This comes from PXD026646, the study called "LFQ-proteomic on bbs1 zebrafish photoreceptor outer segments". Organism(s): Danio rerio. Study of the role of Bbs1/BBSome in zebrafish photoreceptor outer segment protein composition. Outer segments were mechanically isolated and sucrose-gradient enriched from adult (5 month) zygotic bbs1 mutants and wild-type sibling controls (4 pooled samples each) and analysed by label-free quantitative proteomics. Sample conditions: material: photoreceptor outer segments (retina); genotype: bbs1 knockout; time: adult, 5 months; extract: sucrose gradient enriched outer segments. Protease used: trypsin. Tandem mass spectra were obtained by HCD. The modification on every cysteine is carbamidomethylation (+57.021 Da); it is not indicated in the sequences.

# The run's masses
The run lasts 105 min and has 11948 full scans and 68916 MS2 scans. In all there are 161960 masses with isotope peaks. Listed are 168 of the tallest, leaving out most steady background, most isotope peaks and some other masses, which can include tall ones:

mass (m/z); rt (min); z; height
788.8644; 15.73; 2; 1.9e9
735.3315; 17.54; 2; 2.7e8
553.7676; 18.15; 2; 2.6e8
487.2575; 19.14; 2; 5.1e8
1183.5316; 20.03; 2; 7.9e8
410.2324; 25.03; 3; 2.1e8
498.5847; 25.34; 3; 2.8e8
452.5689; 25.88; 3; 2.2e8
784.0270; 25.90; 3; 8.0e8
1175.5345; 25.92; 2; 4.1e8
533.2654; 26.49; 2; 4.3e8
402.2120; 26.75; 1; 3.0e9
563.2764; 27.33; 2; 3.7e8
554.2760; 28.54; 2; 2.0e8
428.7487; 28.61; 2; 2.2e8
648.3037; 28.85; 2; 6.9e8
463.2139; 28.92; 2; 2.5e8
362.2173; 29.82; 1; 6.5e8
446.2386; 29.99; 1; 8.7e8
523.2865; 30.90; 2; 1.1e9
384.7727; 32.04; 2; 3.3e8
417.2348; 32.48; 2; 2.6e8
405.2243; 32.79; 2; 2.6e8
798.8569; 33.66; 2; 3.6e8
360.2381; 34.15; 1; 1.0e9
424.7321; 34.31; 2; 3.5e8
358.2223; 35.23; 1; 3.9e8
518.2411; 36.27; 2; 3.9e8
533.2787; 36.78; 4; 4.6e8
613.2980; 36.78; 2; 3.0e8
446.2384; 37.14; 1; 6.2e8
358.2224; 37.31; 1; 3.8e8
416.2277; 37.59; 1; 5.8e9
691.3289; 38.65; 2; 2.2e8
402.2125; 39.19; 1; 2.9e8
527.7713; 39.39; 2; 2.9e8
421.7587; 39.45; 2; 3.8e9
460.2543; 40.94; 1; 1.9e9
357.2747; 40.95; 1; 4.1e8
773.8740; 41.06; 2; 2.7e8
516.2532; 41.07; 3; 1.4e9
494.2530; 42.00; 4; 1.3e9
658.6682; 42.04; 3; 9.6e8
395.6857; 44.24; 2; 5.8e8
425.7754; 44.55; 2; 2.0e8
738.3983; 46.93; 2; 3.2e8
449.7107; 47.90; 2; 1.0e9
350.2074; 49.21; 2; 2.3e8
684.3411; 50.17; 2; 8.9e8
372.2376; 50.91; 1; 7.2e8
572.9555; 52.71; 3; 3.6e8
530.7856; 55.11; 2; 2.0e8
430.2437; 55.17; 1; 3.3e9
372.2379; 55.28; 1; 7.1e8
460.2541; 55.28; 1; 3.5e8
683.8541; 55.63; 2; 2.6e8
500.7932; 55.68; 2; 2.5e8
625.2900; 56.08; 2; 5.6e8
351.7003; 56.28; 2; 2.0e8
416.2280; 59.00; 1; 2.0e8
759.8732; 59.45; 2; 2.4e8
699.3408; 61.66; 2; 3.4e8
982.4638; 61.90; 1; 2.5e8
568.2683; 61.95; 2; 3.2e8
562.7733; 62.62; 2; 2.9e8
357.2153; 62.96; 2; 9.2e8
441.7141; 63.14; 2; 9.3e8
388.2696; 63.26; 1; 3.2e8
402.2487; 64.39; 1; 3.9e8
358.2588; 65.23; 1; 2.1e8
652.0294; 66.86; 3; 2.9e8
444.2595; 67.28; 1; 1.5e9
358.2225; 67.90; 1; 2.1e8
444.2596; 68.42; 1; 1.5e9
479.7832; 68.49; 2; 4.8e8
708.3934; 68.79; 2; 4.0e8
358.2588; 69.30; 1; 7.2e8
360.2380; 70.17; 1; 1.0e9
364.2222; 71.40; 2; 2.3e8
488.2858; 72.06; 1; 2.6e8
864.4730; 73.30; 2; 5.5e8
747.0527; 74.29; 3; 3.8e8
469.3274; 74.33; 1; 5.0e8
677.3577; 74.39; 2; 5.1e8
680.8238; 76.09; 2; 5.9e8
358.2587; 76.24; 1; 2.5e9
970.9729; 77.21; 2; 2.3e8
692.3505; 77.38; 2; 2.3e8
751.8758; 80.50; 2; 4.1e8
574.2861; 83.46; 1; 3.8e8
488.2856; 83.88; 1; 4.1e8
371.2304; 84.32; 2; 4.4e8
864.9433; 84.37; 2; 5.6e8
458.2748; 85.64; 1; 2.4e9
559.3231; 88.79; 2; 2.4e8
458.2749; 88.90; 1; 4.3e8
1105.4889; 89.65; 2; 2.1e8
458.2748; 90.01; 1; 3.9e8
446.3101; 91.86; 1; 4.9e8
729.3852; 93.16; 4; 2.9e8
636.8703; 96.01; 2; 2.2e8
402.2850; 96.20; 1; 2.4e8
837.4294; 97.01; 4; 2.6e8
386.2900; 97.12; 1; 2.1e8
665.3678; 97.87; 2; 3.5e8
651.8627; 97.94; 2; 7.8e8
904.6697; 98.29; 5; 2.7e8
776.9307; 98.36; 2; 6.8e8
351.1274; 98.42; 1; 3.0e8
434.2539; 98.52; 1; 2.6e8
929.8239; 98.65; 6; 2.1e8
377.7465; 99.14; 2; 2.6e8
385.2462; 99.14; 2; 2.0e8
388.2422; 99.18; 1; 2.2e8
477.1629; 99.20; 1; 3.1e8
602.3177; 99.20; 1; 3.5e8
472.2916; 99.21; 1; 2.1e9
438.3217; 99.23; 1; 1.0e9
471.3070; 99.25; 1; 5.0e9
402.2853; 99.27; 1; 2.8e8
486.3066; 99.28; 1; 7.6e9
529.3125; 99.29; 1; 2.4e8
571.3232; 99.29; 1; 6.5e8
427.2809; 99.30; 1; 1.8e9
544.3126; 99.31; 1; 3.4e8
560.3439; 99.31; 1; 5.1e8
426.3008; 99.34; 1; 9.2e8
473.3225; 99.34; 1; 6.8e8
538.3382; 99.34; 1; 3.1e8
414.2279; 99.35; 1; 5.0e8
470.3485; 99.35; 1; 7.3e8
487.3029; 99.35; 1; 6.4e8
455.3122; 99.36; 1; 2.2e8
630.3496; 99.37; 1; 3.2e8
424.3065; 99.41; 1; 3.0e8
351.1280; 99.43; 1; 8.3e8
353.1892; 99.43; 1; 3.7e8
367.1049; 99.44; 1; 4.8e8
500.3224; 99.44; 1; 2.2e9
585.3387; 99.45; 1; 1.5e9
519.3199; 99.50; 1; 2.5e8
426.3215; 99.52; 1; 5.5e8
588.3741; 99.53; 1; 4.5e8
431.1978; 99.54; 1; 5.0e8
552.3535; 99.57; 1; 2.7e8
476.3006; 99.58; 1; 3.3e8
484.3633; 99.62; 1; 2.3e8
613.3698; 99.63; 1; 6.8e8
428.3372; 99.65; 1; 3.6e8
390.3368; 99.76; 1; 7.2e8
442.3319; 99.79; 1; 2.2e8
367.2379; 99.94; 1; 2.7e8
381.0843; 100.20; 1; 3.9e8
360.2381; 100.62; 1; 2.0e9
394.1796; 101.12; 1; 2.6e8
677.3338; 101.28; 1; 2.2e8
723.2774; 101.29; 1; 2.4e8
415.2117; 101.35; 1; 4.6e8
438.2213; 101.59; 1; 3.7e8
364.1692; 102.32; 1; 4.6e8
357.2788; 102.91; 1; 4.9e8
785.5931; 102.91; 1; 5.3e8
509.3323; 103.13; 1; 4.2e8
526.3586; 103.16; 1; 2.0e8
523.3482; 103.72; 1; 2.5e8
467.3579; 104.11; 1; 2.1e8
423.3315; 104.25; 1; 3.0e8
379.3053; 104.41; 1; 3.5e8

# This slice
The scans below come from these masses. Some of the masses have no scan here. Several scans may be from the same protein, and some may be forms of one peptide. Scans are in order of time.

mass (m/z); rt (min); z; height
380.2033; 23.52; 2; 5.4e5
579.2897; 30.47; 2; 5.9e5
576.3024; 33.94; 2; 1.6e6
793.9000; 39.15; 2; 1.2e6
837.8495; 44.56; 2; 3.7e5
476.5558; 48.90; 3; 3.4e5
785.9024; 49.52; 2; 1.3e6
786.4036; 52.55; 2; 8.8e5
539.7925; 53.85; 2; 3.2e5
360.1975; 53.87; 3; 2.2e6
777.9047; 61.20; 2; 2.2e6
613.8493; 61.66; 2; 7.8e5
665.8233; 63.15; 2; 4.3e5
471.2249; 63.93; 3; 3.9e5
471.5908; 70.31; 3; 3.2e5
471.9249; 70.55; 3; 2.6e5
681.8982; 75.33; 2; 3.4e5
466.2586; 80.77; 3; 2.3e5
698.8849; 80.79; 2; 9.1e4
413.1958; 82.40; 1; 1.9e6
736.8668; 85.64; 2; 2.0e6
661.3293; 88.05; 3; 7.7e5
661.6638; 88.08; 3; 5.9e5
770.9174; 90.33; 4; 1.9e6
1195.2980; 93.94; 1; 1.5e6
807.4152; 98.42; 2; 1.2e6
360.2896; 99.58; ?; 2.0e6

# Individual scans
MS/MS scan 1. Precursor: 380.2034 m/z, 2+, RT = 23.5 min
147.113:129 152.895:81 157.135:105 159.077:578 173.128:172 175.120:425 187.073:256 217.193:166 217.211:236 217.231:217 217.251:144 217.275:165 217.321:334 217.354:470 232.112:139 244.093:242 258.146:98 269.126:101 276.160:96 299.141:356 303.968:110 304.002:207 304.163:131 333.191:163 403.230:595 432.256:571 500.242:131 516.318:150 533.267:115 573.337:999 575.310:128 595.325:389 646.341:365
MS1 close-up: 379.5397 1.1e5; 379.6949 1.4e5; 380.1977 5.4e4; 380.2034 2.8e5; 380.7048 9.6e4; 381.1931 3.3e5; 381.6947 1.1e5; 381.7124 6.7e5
ID: DAGLVER (high)
From: Arginase (arg2, Q6PH54)
Annotated peaks: y1 = 175.120, y2 = 304.163, y3 = 403.230, y4 = 516.318, y5 = 573.337, b2 = 187.073, b3 = 244.093, a2 = 159.077

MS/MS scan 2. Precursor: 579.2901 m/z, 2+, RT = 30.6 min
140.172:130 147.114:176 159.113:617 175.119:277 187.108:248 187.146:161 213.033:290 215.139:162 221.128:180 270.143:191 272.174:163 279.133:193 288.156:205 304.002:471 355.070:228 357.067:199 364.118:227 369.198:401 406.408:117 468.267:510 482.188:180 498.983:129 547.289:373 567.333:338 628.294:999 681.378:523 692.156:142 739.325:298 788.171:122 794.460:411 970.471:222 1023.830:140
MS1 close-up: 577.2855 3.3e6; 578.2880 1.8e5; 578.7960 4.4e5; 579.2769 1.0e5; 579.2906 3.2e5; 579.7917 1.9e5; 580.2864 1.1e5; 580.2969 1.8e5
ID: DTM(ox)LNVVGHR (very high)
From: Enoyl-CoA delta isomerase 1, mitochondrial (eci1, A0A8M1P1C1)
Annotated peaks: y1 = 175.119, y3 = 369.198, y4 = 468.267, y5 = 567.333, y6 = 681.378, y7 = 794.460, b3 = 364.118, precursor-CH4SO(2+) = 547.289

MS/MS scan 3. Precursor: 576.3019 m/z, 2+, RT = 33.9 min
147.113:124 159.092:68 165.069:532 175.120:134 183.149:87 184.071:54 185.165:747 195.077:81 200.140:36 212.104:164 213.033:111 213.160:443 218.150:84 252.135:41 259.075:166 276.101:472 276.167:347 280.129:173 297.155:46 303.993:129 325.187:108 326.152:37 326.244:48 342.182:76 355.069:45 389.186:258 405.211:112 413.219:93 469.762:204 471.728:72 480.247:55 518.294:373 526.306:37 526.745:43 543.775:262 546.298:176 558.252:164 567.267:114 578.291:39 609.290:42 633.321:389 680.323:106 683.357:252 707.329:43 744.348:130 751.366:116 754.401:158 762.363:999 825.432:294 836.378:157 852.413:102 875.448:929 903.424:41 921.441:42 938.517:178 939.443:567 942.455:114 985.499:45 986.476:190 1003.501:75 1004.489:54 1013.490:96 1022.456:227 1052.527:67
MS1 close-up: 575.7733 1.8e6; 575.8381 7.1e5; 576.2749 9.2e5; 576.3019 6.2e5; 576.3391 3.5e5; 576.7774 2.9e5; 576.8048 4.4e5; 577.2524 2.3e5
ID: VLSTAAETMTK (very high)
From: Enoyl-CoA delta isomerase 1, mitochondrial (eci1, A0A8M1P1C1)
Annotated peaks: y1 = 147.113, y4 = 480.247, y5 = 609.290, y6 = 680.323, y7 = 751.366, y8 = 852.413, y9 = 939.443, y10 = 1052.527, b2 = 213.160, y9-H2O = 921.441, a2 = 185.165
Probable second peptide in the scan: M(ox)QIEDLETR (2+), giving y1 = 175.120, b2 = 276.101, y2 = 276.167, b3 = 389.186, y3 = 405.211, y4 = 518.294, y5 = 633.321, y6 = 762.363, y7 = 875.448, y8 = 1003.501

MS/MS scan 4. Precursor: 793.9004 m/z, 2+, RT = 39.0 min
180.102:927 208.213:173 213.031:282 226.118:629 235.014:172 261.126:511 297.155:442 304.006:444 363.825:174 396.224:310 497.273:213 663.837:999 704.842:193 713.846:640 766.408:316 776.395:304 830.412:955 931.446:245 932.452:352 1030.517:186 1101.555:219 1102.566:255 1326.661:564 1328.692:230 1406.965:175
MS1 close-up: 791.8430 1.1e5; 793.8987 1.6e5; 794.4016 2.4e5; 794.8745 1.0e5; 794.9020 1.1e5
ID: LM(ox)PQAVTPGGPVEM(ox)K (high)
From: Mitochondrial glutamate carrier 1 (slc25a22a, A0AC58IWX0)
Annotated peaks: y8 = 830.412, y9 = 931.446, y10 = 1030.517, y11 = 1101.555, y13 = 1326.661, y13(2+) = 663.837, b2 = 261.126, y8-CH4SO = 766.408, internal-PQA = 297.155, internal-PQAV = 396.224, internal-PQAVT = 497.273, y11 isotope = 1102.566

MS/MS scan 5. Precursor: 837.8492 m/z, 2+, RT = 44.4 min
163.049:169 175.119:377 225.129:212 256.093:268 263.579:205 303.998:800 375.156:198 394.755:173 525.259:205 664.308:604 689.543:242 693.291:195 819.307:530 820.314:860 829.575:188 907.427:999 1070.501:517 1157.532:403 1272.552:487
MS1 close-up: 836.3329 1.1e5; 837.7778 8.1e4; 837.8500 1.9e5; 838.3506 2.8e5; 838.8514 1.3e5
ID: GSEEDSYSGVTDCIR (high)
From: Mitochondrial glutamate carrier 1 (slc25a22a, A0AC58IWX0)
Annotated peaks: y1 = 175.119, y5 = 664.308, y8 = 907.427, y9 = 1070.501, y10 = 1157.532, y11 = 1272.552, b3-H2O = 256.093

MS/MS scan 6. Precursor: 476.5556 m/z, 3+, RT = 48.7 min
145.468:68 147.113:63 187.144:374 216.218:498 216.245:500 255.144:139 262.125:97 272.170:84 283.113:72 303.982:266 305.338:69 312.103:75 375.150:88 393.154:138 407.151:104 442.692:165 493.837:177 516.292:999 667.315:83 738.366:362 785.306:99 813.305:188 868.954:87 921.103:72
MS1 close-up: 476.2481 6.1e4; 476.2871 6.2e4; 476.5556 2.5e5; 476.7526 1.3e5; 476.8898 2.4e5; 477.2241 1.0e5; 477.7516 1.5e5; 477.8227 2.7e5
ID: DEHFM(ox)HVPFPR (high)
From: Arginase (arg2, Q6PH54)
Annotated peaks: y2 = 272.170, y4 = 516.292, b6 = 813.305, b6(2+) = 407.151, y2-NH3 = 255.144, a6 = 785.306

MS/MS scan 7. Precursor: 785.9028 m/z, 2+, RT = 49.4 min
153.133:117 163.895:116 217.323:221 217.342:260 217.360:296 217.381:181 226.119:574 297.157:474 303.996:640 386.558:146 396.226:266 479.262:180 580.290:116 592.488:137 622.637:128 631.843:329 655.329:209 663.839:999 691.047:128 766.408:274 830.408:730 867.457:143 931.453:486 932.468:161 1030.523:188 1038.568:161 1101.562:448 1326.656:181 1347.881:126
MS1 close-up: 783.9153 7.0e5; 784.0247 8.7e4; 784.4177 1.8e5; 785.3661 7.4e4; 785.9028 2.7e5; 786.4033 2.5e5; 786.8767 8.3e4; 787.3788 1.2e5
Against scan 4, the neutral mass is about 16.00 Da lighter. Shared peaks include that scan's y8, y9, y10, y11, y13 and y13(2+).
ID: LMPQAVTPGGPVEM(ox)K (high)
From: Mitochondrial glutamate carrier 1 (slc25a22a, A0AC58IWX0)
Annotated peaks: y8 = 830.408, y9 = 931.453, y10 = 1030.523, y11 = 1101.562, y13 = 1326.656, y13(2+) = 663.839, y8-CH4SO = 766.408, y9-CH4SO = 867.457, y13-CH4SO(2+) = 631.843, y13-NH3(2+) = 655.329, internal-PQA = 297.157, internal-PQAV = 396.226

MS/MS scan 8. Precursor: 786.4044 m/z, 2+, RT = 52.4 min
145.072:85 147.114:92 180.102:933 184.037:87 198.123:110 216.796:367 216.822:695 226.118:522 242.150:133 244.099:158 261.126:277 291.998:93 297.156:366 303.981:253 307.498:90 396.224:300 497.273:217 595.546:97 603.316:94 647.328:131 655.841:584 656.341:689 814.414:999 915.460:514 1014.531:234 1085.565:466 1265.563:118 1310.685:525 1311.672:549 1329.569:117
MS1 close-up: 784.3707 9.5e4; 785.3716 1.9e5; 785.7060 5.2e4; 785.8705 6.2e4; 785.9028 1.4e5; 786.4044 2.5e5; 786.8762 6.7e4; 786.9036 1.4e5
ID: LM(ox)PQAVTPGGPVEMK at M+1 (very high)
From: Mitochondrial glutamate carrier 1 (slc25a22a, A0AC58IWX0)
Annotated peaks: y1 = 147.114, y5 = 603.316, y8 = 814.414, y9 = 915.460, y10 = 1014.531, y11 = 1085.565, y13 = 1310.685, y13(2+) = 655.841, b2 = 261.126, b6 = 656.341, y13-NH3(2+) = 647.328, internal-PQ-CO = 198.123, internal-PQ = 226.118, internal-PQA = 297.156, internal-PQAV = 396.224, internal-PQAVT = 497.273

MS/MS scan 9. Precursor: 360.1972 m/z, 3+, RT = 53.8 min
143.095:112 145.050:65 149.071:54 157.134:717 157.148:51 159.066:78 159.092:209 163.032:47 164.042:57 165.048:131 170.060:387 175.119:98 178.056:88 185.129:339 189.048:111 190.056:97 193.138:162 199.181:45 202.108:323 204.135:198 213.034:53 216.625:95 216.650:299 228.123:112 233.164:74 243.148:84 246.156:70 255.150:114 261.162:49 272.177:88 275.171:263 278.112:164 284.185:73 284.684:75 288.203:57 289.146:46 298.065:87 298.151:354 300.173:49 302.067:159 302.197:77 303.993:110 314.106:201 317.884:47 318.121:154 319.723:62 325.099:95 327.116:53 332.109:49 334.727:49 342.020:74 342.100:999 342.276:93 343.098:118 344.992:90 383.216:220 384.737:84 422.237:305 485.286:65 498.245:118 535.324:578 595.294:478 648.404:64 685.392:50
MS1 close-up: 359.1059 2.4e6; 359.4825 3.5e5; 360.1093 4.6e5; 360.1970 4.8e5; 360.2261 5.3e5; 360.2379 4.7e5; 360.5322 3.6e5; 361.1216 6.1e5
ID: WLAIPDHAR (very high)
From: Enoyl-CoA delta isomerase 1, mitochondrial (eci1, A0A8M1P1C1)
Annotated peaks: y1 = 175.119, y2 = 246.156, y3 = 383.216, y4 = 498.245, y5 = 595.294, y5(2+) = 298.151, b2 = 300.173, y5-H2O(2+) = 289.146, a2 = 272.177, imm. W = 159.092

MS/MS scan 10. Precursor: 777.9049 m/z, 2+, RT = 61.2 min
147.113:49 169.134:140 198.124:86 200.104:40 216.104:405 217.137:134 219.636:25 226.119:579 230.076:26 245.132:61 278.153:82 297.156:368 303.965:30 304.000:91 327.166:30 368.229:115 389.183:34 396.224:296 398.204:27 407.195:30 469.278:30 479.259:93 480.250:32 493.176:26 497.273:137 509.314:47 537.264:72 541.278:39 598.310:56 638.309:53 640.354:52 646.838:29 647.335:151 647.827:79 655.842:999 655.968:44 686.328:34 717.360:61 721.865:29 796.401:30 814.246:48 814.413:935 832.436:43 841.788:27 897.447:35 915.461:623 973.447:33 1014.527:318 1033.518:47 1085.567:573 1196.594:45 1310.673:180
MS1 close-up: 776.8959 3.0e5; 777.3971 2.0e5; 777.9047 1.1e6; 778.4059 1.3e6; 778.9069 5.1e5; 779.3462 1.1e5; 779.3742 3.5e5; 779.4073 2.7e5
Compared with scan 7, this peptide measures about 16.00 Da lighter. Moved by the same mass: scan 7's y8 to 814.413, y9 to 915.461, y10 to 1014.527, y11 to 1085.567, y13 to 1310.673.
ID: LMPQAVTPGGPVEMK (very high)
From: Mitochondrial glutamate carrier 1 (slc25a22a, A0AC58IWX0)
Annotated peaks: y1 = 147.113, y2 = 278.153, y3 = 407.195, y7 = 717.360, y8 = 814.413, y9 = 915.461, y10 = 1014.527, y11 = 1085.567, y13 = 1310.673, y13(2+) = 655.842, b2 = 245.132, b5 = 541.278, b6 = 640.354, y3-H2O = 389.183, y8-H2O = 796.401, y9-H2O = 897.447, y12-NH3 = 1196.594, y12-H2O(2+) = 598.310, y13-H2O(2+) = 646.838, y13-NH3(2+) = 647.335, a2 = 217.137, internal-PQ-CO = 198.124, internal-QA = 200.104, internal-PQ = 226.119, internal-PQA = 297.156, internal-PQAV = 396.224, internal-PQAVT = 497.273, internal-PGGPVE = 537.264

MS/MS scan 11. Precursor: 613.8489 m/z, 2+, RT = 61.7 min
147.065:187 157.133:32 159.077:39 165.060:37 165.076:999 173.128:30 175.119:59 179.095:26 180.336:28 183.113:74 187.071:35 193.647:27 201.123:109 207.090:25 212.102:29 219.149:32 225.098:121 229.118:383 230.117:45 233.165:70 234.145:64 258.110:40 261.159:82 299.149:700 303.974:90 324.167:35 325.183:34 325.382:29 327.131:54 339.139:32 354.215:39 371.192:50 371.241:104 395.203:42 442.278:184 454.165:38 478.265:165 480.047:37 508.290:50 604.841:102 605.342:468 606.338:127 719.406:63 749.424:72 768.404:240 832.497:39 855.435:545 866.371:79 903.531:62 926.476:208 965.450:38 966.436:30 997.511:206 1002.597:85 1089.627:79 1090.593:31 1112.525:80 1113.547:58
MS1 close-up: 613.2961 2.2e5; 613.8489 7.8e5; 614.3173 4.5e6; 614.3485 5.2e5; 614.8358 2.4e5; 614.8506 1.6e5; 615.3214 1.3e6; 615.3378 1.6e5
ID: HSVAILGAPFSK (very high)
From: Arginase (arg2, Q6PH54)
Annotated peaks: y2 = 234.145, y4 = 478.265, y7 = 719.406, y8 = 832.497, y9 = 903.531, y10 = 1002.597, y11 = 1089.627, b2 = 225.098, b3 = 324.167, b4 = 395.203, b5 = 508.290, b8 = 749.424, b2-H2O = 207.090, precursor-H2O(2+) = 604.841, precursor-NH3(2+) = 605.342

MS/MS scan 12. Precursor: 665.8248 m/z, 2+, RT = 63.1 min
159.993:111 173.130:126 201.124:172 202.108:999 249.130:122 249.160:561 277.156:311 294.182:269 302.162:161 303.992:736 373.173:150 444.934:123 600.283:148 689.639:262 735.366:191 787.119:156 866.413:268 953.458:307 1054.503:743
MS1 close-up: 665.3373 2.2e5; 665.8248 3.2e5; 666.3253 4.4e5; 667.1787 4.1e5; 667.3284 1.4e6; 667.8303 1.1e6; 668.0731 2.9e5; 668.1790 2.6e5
ID: LYTSMSDCLIK (high)
From: Mitochondrial glutamate carrier 1 (slc25a22a, A0AC58IWX0)
Annotated peaks: y6 = 735.366, y7 = 866.413, y8 = 953.458, y9 = 1054.503, b2 = 277.156, y10-H2O(2+) = 600.283, a2 = 249.160

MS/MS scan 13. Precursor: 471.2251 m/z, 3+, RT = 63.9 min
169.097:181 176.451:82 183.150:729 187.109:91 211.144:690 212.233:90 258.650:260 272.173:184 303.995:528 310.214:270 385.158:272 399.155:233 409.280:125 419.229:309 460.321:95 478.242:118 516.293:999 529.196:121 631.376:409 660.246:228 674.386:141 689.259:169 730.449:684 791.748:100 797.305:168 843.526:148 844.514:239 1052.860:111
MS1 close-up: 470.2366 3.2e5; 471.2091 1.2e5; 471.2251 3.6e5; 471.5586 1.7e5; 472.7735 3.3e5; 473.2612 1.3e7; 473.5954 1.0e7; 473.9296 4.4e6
Relative to scan 6, the neutral mass is about 15.99 Da lighter. Shared peaks include that scan's y2 and y4. Moved by the same mass, divided by the ion's charge: scan 6's b6 to 797.305, b6(2+) to 399.155.
ID: DEHFMHVPFPR (very high)
From: Arginase (arg2, Q6PH54)
Annotated peaks: y2 = 272.173, y4 = 516.293, y4(2+) = 258.650, b5 = 660.246, b6 = 797.305, b6(2+) = 399.155

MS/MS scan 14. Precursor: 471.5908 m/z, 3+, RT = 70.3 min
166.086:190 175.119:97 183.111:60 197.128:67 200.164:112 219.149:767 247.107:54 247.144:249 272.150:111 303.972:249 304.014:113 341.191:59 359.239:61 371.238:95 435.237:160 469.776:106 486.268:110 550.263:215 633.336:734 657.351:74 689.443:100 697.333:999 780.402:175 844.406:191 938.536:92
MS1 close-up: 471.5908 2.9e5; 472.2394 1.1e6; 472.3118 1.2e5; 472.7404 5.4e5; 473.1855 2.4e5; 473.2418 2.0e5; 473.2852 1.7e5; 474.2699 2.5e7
ID: VM(ox)EVTLDHLLAR (high)
From: Arginase (arg2, Q6PH54)
Annotated peaks: y1 = 175.119, y3 = 359.239, y8 = 938.536, y8(2+) = 469.776, y11(2+) = 657.351, b2 = 247.107, b2-CH4SO = 183.111
Probable second peptide in the scan: VFFDLM(ox)R (2+), giving b2 = 247.144, y3 = 435.237, y4 = 550.263, y5 = 697.333, y6 = 844.406

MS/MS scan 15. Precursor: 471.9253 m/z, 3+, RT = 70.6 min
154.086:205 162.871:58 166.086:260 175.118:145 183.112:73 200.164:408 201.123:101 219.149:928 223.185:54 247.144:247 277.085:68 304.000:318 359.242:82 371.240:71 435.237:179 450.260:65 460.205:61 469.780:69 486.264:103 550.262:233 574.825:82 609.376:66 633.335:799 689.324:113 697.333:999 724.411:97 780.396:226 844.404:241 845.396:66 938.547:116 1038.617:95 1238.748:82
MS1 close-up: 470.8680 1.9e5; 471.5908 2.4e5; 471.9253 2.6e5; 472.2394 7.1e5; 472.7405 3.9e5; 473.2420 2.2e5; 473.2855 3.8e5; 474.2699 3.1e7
ID: VM(ox)EVTLDHLLAR at M+1 (moderate)
From: Arginase (arg2, Q6PH54), if the peptide is right
Annotated peaks: y1 = 175.118, y3 = 359.242, y5 = 609.376, y6 = 724.411, y8 = 938.547, y8(2+) = 469.780, y10-H2O(2+) = 574.825, b2-CH4SO = 183.112, precursor-CH4SO(3+) = 450.260

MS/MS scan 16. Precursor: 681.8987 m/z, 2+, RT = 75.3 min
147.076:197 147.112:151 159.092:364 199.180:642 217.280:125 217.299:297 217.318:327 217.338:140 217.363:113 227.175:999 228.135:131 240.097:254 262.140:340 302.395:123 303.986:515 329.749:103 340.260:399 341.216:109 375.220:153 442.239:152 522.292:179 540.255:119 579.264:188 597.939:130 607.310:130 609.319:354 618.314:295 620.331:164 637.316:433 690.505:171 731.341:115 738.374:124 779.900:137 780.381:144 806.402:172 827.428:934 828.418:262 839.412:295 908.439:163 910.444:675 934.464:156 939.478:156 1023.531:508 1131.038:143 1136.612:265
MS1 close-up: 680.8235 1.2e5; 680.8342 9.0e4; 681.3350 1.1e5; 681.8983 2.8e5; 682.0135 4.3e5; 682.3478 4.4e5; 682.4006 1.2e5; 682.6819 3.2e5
ID: LLIIATTPYTEK (very high)
From: RuvB-like 2 (ruvbl2, P83571)
Annotated peaks: y1 = 147.112, y5 = 637.316, y7 = 839.412, y8 = 910.444, y9 = 1023.531, y10 = 1136.612, b2 = 227.175, b3 = 340.260, a2 = 199.180

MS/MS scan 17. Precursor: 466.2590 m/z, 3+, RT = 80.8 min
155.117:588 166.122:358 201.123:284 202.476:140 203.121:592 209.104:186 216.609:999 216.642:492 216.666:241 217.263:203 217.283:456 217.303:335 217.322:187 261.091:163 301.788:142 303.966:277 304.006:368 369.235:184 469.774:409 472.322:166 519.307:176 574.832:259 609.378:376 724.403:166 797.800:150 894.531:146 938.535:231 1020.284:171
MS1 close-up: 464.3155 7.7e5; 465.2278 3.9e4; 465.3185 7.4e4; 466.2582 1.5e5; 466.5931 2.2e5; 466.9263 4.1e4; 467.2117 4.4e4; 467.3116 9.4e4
ID: VMEVTLDHLLAR (high)
From: Arginase (arg2, Q6PH54)
Annotated peaks: y4 = 472.322, y5 = 609.378, y6 = 724.403, y8 = 938.535, y8(2+) = 469.774, y9(2+) = 519.307, a2 = 203.121

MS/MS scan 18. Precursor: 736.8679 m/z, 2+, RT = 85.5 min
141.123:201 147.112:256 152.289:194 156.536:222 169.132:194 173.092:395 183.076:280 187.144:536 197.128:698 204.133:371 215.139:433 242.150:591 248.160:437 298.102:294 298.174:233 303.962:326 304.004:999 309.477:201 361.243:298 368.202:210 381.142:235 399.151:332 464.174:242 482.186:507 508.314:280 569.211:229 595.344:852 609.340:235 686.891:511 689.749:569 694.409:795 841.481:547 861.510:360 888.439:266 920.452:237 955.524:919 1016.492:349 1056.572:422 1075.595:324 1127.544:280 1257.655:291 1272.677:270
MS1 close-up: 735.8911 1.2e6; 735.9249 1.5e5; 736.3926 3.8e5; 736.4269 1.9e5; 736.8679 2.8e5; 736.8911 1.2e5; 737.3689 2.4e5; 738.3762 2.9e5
ID: EADTTNFVSFITK (very high)
From: Enoyl-CoA delta isomerase 1, mitochondrial (eci1, A0A8M1P1C1)
Annotated peaks: y1 = 147.112, y2 = 248.160, y3 = 361.243, y4 = 508.314, y5 = 595.344, y6 = 694.409, y7 = 841.481, y8 = 955.524, y9 = 1056.572, b2-H2O = 183.076, b3-H2O = 298.102, b4-H2O = 399.151, a2 = 173.092

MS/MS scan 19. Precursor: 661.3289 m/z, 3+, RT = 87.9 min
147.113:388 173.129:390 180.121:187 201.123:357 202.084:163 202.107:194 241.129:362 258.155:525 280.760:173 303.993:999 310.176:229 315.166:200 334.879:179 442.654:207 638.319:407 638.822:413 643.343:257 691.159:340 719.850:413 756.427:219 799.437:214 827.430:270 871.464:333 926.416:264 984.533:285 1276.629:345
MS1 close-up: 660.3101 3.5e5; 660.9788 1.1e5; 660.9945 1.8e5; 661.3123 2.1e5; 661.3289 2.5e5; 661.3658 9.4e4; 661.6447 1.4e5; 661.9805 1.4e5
ID: LSNLDYPVHDFGDLTFK at M+1 (high)
From: Arginase (arg2, Q6PH54)
Annotated peaks: y1 = 147.113, y7 = 827.430, y11(2+) = 638.319, y12(2+) = 719.850, b2 = 201.123, b3 = 315.166, a2 = 173.129, y11(2+) isotope = 638.822

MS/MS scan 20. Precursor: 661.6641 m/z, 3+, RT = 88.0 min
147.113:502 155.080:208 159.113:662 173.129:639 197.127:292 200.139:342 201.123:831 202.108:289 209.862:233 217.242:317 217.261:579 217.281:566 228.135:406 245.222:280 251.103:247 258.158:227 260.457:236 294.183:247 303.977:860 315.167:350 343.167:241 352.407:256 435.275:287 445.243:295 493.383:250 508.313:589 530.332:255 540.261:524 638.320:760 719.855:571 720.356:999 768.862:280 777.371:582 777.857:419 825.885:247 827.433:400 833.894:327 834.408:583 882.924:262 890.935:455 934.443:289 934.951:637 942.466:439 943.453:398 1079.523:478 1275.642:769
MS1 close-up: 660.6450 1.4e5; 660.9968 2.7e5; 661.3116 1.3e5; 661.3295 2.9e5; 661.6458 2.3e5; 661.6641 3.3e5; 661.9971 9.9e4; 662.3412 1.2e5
ID: LSNLDYPVHDFGDLTFK at M+2 (very high)
From: Arginase (arg2, Q6PH54)
Annotated peaks: y1 = 147.113, y2 = 294.183, y4 = 508.313, y7 = 827.433, y8 = 942.466, y9 = 1079.523, y9(2+) = 540.261, y11 = 1275.642, y11(2+) = 638.320, y12(2+) = 719.855, y13(2+) = 777.371, y14(2+) = 833.894, y15(2+) = 890.935, y16(2+) = 934.443, b2 = 201.123, b3 = 315.167, y13-NH3(2+) = 768.862, a2 = 173.129, internal-PV = 197.127, internal-NL-CO = 200.139, internal-NL = 228.135, y12(2+) isotope = 720.356, y16(2+) isotope = 934.951

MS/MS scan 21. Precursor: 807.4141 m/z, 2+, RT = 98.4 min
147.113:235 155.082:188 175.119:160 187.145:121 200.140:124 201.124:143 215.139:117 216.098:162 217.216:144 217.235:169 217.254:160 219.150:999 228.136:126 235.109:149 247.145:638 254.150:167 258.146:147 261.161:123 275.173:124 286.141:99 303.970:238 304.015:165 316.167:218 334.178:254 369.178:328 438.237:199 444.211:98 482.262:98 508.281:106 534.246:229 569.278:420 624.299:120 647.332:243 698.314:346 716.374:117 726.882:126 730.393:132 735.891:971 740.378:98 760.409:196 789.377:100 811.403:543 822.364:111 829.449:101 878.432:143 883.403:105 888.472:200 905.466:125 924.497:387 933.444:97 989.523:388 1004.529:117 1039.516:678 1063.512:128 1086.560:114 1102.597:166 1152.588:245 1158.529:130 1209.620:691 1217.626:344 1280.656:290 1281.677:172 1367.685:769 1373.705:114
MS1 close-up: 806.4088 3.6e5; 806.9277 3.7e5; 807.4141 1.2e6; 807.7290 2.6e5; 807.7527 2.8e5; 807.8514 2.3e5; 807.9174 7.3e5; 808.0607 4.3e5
ID: VFSAGLDILEMYQK (very high)
From: Enoyl-CoA delta isomerase 1, mitochondrial (eci1, A0A8M1P1C1)
Annotated peaks: y1 = 147.113, y2 = 275.173, y3 = 438.237, y4 = 569.278, y5 = 698.314, y6 = 811.403, y7 = 924.497, y8 = 1039.516, y9 = 1152.588, y10 = 1209.620, y11 = 1280.656, y12 = 1367.685, b2 = 247.145, b3 = 334.178, y2-NH3 = 258.146, b3-H2O = 316.167, a2 = 219.150, internal-SAG = 216.098, internal-FS = 235.109, internal-GLD = 286.141

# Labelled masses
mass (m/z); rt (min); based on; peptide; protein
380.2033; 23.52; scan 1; DAGLVER; arg2
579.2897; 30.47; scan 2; DTM(ox)LNVVGHR; eci1
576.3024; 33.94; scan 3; VLSTAAETMTK; eci1
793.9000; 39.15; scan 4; LM(ox)PQAVTPGGPVEM(ox)K; slc25a22a
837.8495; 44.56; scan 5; GSEEDSYSGVTDCIR; slc25a22a
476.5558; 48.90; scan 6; DEHFM(ox)HVPFPR; arg2
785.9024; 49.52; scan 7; LMPQAVTPGGPVEM(ox)K; slc25a22a
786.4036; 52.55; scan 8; LM(ox)PQAVTPGGPVEMK at M+1; slc25a22a
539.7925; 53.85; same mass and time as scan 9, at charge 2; WLAIPDHAR; eci1
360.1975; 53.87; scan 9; WLAIPDHAR; eci1
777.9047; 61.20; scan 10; LMPQAVTPGGPVEMK; slc25a22a
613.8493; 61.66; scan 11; HSVAILGAPFSK; arg2
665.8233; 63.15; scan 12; LYTSMSDCLIK; slc25a22a
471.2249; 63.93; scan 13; DEHFMHVPFPR; arg2
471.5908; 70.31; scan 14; VM(ox)EVTLDHLLAR; arg2
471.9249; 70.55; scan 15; VM(ox)EVTLDHLLAR at M+1 (uncertain); arg2, if the peptide is right
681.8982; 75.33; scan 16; LLIIATTPYTEK; ruvbl2
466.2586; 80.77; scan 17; VMEVTLDHLLAR; arg2
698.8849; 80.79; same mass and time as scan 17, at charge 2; VMEVTLDHLLAR; arg2
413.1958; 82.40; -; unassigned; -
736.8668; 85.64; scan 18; EADTTNFVSFITK; eci1
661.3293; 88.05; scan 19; LSNLDYPVHDFGDLTFK at M+1; arg2
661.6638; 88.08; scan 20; LSNLDYPVHDFGDLTFK at M+2; arg2
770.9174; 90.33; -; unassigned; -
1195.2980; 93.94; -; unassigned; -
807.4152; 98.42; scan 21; VFSAGLDILEMYQK; eci1
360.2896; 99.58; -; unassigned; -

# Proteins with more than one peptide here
- Scans 1, 6, 11, 13, 14, 17, 19 and 20: 5 peptides of Arginase (arg2, Q6PH54). These scans cover residues 24-35, 51-74, 79-89 and 229-240 of its 347 residues. Scan 15 may belong here too.
- Scans 2, 3, 9, 18 and 21: 5 peptides of Enoyl-CoA delta isomerase 1, mitochondrial (eci1, A0A8M1P1C1). These scans cover residues 102-115, 190-199, 231-250 and 270-282 of its 301 residues.
- Scans 4, 5, 7, 8, 10 and 12: 3 peptides of Mitochondrial glutamate carrier 1 (slc25a22a, A0AC58IWX0). These scans cover residues 45-55, 143-157 and 250-264 of its 314 residues.